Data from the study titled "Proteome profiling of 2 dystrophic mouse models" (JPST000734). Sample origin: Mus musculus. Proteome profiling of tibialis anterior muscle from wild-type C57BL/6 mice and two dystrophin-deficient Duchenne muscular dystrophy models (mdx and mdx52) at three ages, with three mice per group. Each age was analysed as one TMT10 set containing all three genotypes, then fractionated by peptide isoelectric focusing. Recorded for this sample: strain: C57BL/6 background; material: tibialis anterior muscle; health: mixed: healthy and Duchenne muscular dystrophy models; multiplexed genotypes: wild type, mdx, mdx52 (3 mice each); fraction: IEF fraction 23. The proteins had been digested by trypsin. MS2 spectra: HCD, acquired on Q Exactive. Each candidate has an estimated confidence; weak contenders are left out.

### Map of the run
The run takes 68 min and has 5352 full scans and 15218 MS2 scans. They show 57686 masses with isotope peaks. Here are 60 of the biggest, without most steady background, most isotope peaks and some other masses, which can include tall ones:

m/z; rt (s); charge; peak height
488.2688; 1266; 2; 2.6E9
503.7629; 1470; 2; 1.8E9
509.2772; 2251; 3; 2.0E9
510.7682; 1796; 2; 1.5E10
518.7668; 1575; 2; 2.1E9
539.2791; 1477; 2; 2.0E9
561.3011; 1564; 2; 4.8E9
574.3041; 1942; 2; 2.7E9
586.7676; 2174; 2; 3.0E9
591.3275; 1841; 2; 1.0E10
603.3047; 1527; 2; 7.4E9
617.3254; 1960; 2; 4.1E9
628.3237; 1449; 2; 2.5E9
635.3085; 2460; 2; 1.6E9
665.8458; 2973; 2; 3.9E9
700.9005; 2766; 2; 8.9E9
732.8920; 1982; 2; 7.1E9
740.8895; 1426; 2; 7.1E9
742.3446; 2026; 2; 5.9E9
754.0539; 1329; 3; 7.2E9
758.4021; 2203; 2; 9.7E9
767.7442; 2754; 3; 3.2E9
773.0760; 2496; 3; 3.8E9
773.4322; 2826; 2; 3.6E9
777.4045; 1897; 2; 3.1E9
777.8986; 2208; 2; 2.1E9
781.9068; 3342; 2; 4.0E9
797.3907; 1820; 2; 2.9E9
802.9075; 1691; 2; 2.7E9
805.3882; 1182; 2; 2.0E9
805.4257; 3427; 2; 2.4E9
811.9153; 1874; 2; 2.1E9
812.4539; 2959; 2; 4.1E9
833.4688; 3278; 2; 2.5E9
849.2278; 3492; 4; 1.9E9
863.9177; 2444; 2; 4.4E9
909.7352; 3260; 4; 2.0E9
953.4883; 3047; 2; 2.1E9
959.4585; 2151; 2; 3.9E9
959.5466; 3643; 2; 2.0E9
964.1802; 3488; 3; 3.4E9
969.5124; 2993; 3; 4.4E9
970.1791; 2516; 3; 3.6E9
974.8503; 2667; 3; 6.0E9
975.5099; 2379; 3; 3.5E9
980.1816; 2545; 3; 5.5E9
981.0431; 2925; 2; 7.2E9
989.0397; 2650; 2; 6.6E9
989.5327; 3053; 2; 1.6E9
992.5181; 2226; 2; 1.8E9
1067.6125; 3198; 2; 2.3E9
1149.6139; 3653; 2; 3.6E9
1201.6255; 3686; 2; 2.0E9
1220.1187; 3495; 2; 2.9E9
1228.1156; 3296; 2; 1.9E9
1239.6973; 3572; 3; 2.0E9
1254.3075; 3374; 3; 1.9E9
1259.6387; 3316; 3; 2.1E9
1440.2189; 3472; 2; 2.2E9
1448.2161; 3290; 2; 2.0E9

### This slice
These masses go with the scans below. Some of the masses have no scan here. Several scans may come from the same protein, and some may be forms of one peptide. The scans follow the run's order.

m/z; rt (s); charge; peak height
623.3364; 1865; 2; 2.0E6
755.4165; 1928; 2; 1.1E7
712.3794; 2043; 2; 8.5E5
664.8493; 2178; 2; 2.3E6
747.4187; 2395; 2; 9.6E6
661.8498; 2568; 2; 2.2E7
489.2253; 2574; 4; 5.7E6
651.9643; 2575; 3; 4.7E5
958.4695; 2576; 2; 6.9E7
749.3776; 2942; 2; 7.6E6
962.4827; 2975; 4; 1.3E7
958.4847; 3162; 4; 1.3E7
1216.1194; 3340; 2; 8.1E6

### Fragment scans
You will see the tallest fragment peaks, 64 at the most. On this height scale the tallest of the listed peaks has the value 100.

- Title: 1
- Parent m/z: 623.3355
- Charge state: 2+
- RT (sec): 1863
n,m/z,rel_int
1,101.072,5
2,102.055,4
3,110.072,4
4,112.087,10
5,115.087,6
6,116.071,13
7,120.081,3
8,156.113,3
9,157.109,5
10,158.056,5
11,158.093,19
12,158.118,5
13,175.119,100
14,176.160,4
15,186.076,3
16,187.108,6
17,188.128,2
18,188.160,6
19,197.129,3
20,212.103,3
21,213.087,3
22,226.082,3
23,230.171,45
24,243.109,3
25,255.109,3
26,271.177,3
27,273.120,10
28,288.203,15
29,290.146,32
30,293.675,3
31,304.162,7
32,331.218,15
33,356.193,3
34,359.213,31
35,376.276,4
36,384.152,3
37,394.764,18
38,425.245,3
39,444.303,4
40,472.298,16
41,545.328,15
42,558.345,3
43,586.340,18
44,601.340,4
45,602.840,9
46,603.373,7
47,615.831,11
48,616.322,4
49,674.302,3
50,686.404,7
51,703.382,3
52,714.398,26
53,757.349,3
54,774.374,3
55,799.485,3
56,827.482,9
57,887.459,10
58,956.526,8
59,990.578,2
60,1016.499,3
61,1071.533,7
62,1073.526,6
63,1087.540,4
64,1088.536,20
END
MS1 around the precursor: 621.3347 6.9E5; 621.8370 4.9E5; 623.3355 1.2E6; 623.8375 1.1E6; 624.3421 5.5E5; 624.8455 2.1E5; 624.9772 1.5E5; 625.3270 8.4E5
Fragment matches: y1 (175.119); y2 (290.146); y6 (774.374); y7 (887.459); b1 (359.213); b2 (472.298); b3 (586.340); b4 (714.398); b5 (827.482); b6 (956.526); y1-18 (157.109); y1-17 (158.093); y2-17 (273.120); y6-17 (757.349); a1 (331.218); a2 (444.303); a3 (558.345); a4 (686.404); a5 (799.485); int. NQ (243.109); int. LNQ (356.193); imm Q (101.072); imm E (102.055); imm R-17 (112.087); cleaved tag (230.171)
Proposed peptides: {"(+229.16)-ELNQLEDR": "secure"}
Source protein: Fibrillin-1 (Fbn1, Q61554)

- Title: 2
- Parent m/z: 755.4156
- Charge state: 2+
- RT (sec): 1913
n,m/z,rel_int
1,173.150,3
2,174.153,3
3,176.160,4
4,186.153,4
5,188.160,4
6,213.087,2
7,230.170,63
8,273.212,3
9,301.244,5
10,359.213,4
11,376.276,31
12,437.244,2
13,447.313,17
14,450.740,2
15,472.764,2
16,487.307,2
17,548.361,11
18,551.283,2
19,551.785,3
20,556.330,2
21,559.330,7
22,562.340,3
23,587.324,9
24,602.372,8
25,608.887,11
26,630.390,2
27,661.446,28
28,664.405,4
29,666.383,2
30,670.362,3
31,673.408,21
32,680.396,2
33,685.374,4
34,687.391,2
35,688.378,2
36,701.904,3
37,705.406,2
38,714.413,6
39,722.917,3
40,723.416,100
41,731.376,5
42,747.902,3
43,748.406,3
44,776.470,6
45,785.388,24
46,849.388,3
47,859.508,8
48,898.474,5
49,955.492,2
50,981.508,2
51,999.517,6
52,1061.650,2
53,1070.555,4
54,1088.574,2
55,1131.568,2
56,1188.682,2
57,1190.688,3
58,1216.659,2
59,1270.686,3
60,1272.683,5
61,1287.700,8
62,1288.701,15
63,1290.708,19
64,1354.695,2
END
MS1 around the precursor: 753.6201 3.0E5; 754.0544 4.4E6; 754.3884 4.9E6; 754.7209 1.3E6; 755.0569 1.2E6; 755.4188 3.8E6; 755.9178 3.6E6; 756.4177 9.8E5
Fragment matches: y1 (376.276); y2 (447.313); y3 (548.361); y4 (661.446); y5 (776.470); b1 (359.213); b2 (587.324); b4 (849.388); y6-64 (859.508); b3-64 (670.362); b4-64 (785.388); b5-64 (898.474); b6-64 (999.517); b7-64 (1070.555); a2 (559.330); parent-64(2+) (723.416); cleaved tag (230.170)
Proposed peptides: {"(+229.16)-EK(+100.02)M(+15.99)DLTAK(+229.16)": "probable"}
Source protein: Malate dehydrogenase, cytoplasmic (Mdh1, P14152)

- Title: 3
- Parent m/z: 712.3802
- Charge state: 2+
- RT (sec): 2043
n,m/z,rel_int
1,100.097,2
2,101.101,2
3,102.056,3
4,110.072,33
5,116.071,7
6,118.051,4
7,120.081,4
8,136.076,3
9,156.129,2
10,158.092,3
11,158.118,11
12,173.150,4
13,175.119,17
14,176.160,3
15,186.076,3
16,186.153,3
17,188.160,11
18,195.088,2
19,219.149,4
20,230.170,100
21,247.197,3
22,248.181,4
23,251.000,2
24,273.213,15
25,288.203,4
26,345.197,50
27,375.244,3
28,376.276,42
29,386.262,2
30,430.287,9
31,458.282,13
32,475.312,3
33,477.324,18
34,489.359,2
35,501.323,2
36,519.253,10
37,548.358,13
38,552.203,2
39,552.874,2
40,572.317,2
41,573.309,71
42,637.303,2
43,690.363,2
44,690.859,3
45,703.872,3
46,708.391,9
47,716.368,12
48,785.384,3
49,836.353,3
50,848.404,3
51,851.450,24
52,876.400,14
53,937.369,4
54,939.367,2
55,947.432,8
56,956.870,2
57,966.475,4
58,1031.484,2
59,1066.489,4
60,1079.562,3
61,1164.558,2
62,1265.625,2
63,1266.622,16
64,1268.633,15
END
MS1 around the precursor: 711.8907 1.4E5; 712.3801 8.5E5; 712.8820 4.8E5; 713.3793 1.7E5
Fragment matches: y1 (376.276); y2 (477.324); y3 (548.358); y4 (708.391); y5 (851.450); y6 (966.475); y7 (1079.562); b1 (345.197); b2 (458.282); b3 (573.309); b4 (716.368); b5 (876.400); b6 (947.432); a2 (430.287); a5 (848.404); parent-17(2+) (703.872); cleaved tag (230.170)
Proposed peptides: {"(+229.16)-DLDE(+14.02)C(+57.02)ATK(+229.16)": "probable"}
Source protein: Fibrillin-1 (Fbn1, Q61554)

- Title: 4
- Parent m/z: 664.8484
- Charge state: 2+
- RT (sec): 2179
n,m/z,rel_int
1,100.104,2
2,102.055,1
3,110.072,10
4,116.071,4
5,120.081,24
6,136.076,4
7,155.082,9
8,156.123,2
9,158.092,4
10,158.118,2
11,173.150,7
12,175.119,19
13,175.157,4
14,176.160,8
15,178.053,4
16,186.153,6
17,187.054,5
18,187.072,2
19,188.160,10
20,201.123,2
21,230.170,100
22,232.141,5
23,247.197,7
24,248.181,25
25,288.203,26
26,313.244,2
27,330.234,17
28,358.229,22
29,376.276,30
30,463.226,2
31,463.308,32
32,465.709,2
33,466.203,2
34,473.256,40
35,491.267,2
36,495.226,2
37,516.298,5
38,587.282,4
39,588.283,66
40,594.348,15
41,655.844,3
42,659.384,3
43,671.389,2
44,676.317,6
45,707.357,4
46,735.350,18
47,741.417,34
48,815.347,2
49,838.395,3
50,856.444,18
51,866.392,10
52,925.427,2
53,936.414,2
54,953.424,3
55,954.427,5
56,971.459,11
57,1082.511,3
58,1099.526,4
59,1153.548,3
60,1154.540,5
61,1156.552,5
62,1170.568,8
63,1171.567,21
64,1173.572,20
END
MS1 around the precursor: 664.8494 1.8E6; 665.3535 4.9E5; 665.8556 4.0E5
Fragment matches: y1 (376.276); y2 (463.308); y3 (594.348); y4 (741.417); y5 (856.444); b1 (358.229); b2 (473.256); b3 (588.283); b4 (735.350); b5 (866.392); b6 (953.424); a1 (330.234); a4 (707.357); a5 (838.395); a6 (925.427); parent-18(2+) (655.844); imm F (120.081); cleaved tag (230.170)
Proposed peptides: {"(+229.16)-QDDFMSK(+229.16)": "secure"}
Source protein: Testis-expressed protein 2 (Tex2, Q6ZPJ0)

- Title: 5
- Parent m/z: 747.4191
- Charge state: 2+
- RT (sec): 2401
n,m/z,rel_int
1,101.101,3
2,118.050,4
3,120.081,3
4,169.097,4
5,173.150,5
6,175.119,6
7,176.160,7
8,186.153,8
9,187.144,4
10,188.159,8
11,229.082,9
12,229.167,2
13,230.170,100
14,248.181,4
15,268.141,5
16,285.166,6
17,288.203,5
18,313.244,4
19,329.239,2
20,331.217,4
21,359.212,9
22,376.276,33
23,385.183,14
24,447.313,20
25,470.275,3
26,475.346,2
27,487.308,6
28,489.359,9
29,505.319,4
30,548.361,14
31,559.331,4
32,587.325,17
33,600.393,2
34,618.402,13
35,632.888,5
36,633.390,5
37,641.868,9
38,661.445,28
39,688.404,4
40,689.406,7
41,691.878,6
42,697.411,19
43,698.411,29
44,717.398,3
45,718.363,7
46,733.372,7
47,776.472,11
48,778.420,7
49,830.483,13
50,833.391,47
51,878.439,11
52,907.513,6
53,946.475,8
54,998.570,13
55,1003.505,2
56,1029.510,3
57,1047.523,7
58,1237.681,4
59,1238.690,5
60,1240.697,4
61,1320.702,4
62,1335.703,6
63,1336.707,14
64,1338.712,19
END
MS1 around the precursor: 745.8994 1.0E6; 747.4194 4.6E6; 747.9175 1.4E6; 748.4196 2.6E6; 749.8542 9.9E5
Against scan 2, the neutral mass is about 15.99 Da lighter. The peaks in common include that scan's b1, b2, y1, y2, y3, y4 and y5. Moved by the same mass: that scan's b4 to 833.391.
Fragment matches: y1 (376.276); y2 (447.313); y3 (548.361); y4 (661.445); y5 (776.472); y6 (907.513); b1 (359.212); b2 (587.325); b3 (718.363); b4 (833.391); b5 (946.475); b6 (1047.523); b6-18 (1029.510); a1 (331.217); a2 (559.331); cleaved tag (230.170)
Proposed peptides: {"(+229.16)-EK(+100.02)MDLTAK(+229.16)": "probable"}
Source protein: Malate dehydrogenase, cytoplasmic (Mdh1, P14152)

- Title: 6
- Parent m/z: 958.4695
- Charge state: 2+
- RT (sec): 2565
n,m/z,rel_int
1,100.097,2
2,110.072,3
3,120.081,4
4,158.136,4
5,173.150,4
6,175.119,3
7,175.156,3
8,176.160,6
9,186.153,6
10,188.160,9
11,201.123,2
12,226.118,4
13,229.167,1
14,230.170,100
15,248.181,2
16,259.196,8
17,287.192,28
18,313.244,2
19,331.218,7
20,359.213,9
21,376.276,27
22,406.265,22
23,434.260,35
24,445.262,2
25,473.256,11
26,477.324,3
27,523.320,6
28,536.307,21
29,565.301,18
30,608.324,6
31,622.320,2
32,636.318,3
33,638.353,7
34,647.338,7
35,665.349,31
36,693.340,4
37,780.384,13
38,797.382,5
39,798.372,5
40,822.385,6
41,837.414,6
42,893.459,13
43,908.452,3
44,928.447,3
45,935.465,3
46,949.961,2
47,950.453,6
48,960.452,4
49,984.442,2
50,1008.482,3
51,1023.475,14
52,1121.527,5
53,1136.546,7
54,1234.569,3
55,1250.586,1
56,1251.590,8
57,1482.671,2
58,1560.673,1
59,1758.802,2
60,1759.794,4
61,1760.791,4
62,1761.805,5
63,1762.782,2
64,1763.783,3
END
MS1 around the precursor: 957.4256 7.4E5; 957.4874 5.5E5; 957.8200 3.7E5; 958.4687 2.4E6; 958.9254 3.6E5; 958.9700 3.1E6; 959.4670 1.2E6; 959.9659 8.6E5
Fragment matches: y1 (376.276); y2 (536.307); y3 (665.349); y5 (893.459); y6 (1008.482); y9 (1250.586); y11 (1482.671); b1 (287.192); b2 (434.260); b3 (565.301); b5 (780.384); b6 (837.414); b7 (908.452); b8 (1023.475); b10 (1251.590); y3-18 (647.338); b10-17 (1234.569); a1 (259.196); a2 (406.265); parent-17(2+) (949.961); imm F (120.081); cleaved tag (230.170)
Proposed peptides: {"(+229.16)-GFMTNGADIDEC(+57.02)K(+229.16)": "secure"}
Source protein: Fibrillin-1 (Fbn1, Q61554)

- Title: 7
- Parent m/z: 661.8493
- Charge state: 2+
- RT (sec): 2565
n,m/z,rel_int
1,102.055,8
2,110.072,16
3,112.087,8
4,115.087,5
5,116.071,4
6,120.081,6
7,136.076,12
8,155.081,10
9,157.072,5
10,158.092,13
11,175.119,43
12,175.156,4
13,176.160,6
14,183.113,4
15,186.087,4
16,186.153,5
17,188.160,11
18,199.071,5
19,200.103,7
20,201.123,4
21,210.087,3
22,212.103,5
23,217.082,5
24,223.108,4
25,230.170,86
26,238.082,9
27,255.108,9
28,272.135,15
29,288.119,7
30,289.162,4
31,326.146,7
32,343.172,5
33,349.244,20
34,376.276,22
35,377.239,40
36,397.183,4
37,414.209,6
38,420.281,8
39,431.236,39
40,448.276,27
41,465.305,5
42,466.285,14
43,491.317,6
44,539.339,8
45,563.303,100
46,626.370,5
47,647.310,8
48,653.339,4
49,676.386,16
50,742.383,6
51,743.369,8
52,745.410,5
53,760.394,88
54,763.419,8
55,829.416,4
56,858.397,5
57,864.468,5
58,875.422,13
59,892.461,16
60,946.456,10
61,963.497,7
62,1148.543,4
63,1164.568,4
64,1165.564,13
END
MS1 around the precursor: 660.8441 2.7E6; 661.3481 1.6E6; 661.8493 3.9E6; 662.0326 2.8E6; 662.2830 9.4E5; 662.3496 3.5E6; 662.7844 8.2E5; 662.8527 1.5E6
Fragment matches: y1 (175.119); y2 (289.162); y4 (431.236); y6 (647.310); y7 (760.394); y8 (875.422); y9 (946.456); b1 (377.239); b2 (448.276); b3 (563.303); b4 (676.386); b5 (763.419); b6 (892.461); b7 (963.497); y1-17 (158.092); y2-17 (272.135); y3-17 (343.172); y4-17 (414.209); y7-18 (742.383); y7-17 (743.369); y8-17 (858.397); b5-18 (745.410); a1 (349.244); a2 (420.281); a6 (864.468); parent-17(2+) (653.339); int. LS-18 (183.113); int. AN (186.087); int. SE-18 (199.071); int. LS (201.123); int. SE (217.082); int. SEA (288.119); imm E (102.055); imm R-17 (112.087); imm F (120.081); cleaved tag (230.170)
Proposed peptides: {"(+229.16)-FADLSEAANR": "secure"}
Source protein: Vimentin (Vim, P20152)

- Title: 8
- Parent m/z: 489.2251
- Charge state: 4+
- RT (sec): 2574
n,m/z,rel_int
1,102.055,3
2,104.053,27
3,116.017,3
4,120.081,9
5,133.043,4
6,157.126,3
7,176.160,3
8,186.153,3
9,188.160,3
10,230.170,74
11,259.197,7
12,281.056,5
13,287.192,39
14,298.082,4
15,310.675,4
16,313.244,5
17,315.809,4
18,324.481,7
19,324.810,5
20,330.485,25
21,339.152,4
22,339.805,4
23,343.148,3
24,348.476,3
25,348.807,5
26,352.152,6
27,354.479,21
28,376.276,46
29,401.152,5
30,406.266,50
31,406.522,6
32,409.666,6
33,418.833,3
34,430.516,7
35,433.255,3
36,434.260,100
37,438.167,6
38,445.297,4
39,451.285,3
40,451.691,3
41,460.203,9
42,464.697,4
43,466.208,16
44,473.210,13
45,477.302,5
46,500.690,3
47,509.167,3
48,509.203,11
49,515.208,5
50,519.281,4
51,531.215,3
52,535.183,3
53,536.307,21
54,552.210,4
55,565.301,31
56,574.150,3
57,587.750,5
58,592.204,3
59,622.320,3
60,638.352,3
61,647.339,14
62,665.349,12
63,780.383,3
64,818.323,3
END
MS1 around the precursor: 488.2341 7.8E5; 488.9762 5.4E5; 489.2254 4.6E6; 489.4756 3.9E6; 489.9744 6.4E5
Relative to scan 6, this peptide measures about 37.95 Da heavier. The peaks in common include scan 6's b1, b2, b3, y1 and y2.
Fragment matches: y1 (376.276); y2 (536.307); y3(2+) (352.152); y4 (818.323); y4(2+) (409.666); y5(2+) (466.208); y8(2+) (587.750); b1 (287.192); b2 (434.260); b3 (565.301); y2-17 (519.281); y3-18(2+) (343.148); y4-17(2+) (401.152); y6-17(2+) (515.208); a1 (259.197); a2 (406.266); imm M (104.053); imm F (120.081); imm C(cam) (133.043); cleaved tag (230.170)
Proposed peptides: {"(+229.16)-GFMTNGADIDEC(+57.02)K(+229.16) plus a calcium ion in place of two protons (+37.947 Da), site not determined": "probable"}
Source protein: Fibrillin-1 (Fbn1, Q61554)

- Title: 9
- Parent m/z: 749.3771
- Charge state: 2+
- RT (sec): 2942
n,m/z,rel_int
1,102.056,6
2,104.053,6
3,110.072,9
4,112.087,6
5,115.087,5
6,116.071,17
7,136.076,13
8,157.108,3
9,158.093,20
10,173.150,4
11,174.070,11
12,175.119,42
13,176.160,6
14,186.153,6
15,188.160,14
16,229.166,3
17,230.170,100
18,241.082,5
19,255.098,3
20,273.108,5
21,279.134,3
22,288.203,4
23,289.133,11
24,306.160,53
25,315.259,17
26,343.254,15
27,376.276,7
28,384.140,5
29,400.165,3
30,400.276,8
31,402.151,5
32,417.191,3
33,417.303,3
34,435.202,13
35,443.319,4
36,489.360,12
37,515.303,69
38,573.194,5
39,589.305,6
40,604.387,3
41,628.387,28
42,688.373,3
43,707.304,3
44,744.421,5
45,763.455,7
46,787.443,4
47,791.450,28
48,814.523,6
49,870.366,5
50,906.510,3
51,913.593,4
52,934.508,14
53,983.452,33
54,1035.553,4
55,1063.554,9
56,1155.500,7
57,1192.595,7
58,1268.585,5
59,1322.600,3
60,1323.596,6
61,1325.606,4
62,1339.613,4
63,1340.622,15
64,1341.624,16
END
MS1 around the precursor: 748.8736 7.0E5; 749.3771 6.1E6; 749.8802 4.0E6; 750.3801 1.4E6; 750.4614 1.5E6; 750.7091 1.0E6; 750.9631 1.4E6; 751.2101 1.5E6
Fragment matches: y1 (175.119); y2 (306.160); y3 (435.202); y5 (707.304); y6 (870.366); y7 (983.452); y9 (1155.500); b1 (343.254); b2 (400.276); b3 (515.303); b4 (628.387); b5 (791.450); b6 (934.508); b7 (1063.554); b8 (1192.595); y1-18 (157.108); y1-17 (158.093); y2-17 (289.133); y3-18 (417.191); a1 (315.259); a5 (763.455); a6 (906.510); a7 (1035.553); int. E(+14.02)E-18 (255.098); int. E(+14.02)E (273.108); int. E(+14.02)EE-18 (384.140); int. E(+14.02)EE (402.151); imm E (102.056); imm M (104.053); imm R-17 (112.087); imm Y (136.076); cleaved tag (230.170)
Proposed peptides: {"(+229.16)-LGDLYE(+14.02)EEMR": "probable"}
Source protein: Vimentin (Vim, P20152)

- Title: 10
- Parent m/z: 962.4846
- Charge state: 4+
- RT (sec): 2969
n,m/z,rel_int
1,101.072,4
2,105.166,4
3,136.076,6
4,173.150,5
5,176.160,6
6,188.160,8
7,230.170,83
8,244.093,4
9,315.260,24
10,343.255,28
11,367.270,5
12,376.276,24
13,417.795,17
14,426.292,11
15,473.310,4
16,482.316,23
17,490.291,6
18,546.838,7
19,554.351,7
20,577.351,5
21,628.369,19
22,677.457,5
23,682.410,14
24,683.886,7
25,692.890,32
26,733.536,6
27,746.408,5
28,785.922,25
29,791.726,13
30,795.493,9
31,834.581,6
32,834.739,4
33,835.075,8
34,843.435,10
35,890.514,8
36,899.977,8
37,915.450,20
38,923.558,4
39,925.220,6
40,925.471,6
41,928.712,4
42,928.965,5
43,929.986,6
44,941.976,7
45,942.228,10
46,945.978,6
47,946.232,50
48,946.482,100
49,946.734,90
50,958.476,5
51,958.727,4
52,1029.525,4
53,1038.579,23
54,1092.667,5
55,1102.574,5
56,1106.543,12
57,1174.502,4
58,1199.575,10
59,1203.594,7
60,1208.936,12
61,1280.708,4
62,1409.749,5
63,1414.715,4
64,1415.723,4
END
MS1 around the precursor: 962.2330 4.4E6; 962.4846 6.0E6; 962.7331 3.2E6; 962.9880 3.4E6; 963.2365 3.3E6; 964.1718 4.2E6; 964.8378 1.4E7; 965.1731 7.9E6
Fragment matches: y1 (376.276); y2 (733.536); y2(2+) (367.270); y3 (834.581); y3(2+) (417.795); y4(2+) (482.316); y5 (1092.667); y5(2+) (546.838); y6(2+) (628.369); y7(2+) (692.890); y9(2+) (785.922); y10(2+) (843.435); y11(2+) (899.977); y15(3+) (791.726); y16(3+) (834.739); y18(3+) (915.450); b1 (343.255); b2 (490.291); b4 (746.408); b7 (1102.574); y4-18(2+) (473.310); y7-18(2+) (683.886); b2-64 (426.292); b3-64 (554.351); b4-64 (682.410); b5-64 (795.493); b6-64 (923.558); b7-64 (1038.579); b9-64 (1280.708); b10-64 (1409.749); a1 (315.260); parent-64(4+) (946.232); imm Q (101.072); imm Y (136.076); cleaved tag (230.170); y16(3+)+i (835.075); parent-64(4+)+i (946.482); parent-64(4+)+2i (946.734)
Proposed peptides: {"(+229.16)-LM(+15.99)QQLQDLEEC(+57.02)REELDADEYEETK(+229.16)K(+229.16) via the M+1 peak": "secure"}
Source protein: Protein LZIC (Lzic, Q8K3C3)

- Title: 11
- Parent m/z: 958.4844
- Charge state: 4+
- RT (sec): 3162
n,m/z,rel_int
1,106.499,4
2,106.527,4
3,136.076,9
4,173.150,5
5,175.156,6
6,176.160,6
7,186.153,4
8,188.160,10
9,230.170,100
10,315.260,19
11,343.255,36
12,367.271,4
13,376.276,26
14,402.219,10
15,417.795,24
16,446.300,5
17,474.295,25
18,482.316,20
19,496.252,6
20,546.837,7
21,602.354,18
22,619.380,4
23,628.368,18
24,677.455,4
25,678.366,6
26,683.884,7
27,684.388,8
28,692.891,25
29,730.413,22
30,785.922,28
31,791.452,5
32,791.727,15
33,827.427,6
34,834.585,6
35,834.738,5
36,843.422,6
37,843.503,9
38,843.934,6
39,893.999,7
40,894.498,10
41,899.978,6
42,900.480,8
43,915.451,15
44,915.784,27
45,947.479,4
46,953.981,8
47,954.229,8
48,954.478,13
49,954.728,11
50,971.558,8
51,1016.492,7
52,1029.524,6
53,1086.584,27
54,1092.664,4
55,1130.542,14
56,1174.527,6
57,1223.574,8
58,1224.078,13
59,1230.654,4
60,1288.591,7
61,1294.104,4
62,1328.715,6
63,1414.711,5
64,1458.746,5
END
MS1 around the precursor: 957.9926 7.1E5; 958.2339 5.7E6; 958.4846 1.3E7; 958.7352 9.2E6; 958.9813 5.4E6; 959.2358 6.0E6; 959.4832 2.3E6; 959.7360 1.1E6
Fragment matches: y1 (376.276); y2(2+) (367.271); y3 (834.585); y3(2+) (417.795); y4(2+) (482.316); y5 (1092.664); y5(2+) (546.837); y6(2+) (628.368); y7(2+) (692.891); y9(2+) (785.922); y11(2+) (899.978); y15(3+) (791.727); y16(3+) (834.738); y18(3+) (915.451); b1 (343.255); b2 (474.295); b3 (602.354); b4 (730.413); b5 (843.503); b6 (971.558); b7 (1086.584); b9 (1328.715); b14(2+) (1016.492); b16(2+) (1130.542); b18(2+) (1223.574); y7-18(2+) (683.884); a1 (315.260); a2 (446.300); parent-17(4+) (953.981); imm Y (136.076); cleaved tag (230.170); y7-18(2+)+i (684.388); y11(2+)+i (900.480); y18(3+)+i (915.784); parent-17(4+)+i (954.229); parent-17(4+)+2i (954.478); parent-17(4+)+3i (954.728); b18(2+)+i (1224.078)
Proposed peptides: {"(+229.16)-LMQQLQDLEEC(+57.02)REELDADEYEETK(+229.16)K(+229.16) via the M+1 peak": "secure"}
Source protein: Protein LZIC (Lzic, Q8K3C3)

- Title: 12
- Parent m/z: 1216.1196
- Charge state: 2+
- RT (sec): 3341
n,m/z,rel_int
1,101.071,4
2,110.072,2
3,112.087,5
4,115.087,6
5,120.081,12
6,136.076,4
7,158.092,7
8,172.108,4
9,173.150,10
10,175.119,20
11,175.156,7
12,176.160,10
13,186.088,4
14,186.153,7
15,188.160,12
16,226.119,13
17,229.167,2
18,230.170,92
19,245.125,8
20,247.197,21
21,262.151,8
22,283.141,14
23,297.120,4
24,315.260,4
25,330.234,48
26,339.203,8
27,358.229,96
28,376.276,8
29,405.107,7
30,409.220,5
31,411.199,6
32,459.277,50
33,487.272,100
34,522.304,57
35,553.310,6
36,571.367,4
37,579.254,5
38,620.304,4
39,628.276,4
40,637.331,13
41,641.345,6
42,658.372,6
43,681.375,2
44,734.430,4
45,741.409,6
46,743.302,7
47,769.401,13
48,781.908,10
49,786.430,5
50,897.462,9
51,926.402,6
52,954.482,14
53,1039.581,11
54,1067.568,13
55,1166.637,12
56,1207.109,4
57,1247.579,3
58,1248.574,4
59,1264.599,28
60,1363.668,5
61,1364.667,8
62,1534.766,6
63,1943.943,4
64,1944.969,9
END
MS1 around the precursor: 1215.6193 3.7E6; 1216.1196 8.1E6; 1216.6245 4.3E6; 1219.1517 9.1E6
Fragment matches: y1 (175.119); y2 (262.151); y3 (409.220); y4 (522.304); y5 (637.331); y7 (926.402); y10 (1264.599); y11 (1363.668); b1 (358.229); b2 (487.272); b4 (641.345); b5 (769.401); b6 (897.462); b7 (954.482); b8 (1067.568); b9 (1166.637); y1-17 (158.092); y2-17 (245.125); y5-17 (620.304); y10-17 (1247.579); a1 (330.234); a2 (459.277); a5 (741.409); a8 (1039.581); parent-17(2+) (1207.109); int. GQ (186.088); int. PQ (226.119); int. PGQ (283.141); int. PQL (339.203); int. C(+57.02)ED (405.107); int. PGQQ (411.199); int. PQLC(+57.02)E (628.276); int. PQLC(+57.02)ED (743.302); imm Q (101.071); imm R-17 (112.087); imm F (120.081); cleaved tag (230.170); y10-17+i (1248.574); y11+i (1364.667)
Proposed peptides: {"(+229.16)-QEPGQQGIVPQLC(+57.02)EDLFSR via the M+1 peak": "secure"}
Source protein: Kinesin-like protein KIF1C (Kif1c, O35071)

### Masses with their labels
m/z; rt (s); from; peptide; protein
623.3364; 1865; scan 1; (+229.16)-ELNQLEDR; Fbn1
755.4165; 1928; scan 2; (+229.16)-EK(+100.02)M(+15.99)DLTAK(+229.16); Mdh1
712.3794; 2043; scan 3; (+229.16)-DLDE(+14.02)C(+57.02)ATK(+229.16); Fbn1
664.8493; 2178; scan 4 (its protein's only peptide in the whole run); (+229.16)-QDDFMSK(+229.16); Tex2 (rests on one peptide)
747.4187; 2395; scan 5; (+229.16)-EK(+100.02)MDLTAK(+229.16); Mdh1
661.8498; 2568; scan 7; (+229.16)-FADLSEAANR; Vim
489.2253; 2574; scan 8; (+229.16)-GFMTNGADIDEC(+57.02)K(+229.16) + a calcium ion in place of two protons (+37.947 Da) (site open); Fbn1
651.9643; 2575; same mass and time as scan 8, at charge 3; (+229.16)-GFMTNGADIDEC(+57.02)K(+229.16) and a calcium ion in place of two protons (+37.947 Da), position not fixed by the fragments; Fbn1
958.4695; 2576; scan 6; (+229.16)-GFMTNGADIDEC(+57.02)K(+229.16); Fbn1
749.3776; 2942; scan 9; (+229.16)-LGDLYE(+14.02)EEMR; Vim
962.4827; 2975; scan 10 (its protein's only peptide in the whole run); (+229.16)-LM(+15.99)QQLQDLEEC(+57.02)REELDADEYEETK(+229.16)K(+229.16) via the M+1 peak; Lzic (rests on one peptide)
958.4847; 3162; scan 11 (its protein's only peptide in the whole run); (+229.16)-LMQQLQDLEEC(+57.02)REELDADEYEETK(+229.16)K(+229.16) via the M+1 peak; Lzic (rests on one peptide)
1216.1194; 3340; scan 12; (+229.16)-QEPGQQGIVPQLC(+57.02)EDLFSR via the M+1 peak; Kif1c

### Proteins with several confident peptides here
- Scans 1, 3, 6 and 8: 3 peptides of Fibrillin-1 (Fbn1, Q61554). These scans cover residues 2397-2409, 2487-2494 and 2843-2850 of its 2873 residues.
- Scans 7 and 9: 2 peptides of Vimentin (Vim, P20152). These scans cover residues 146-155 and 295-304 of its 466 residues.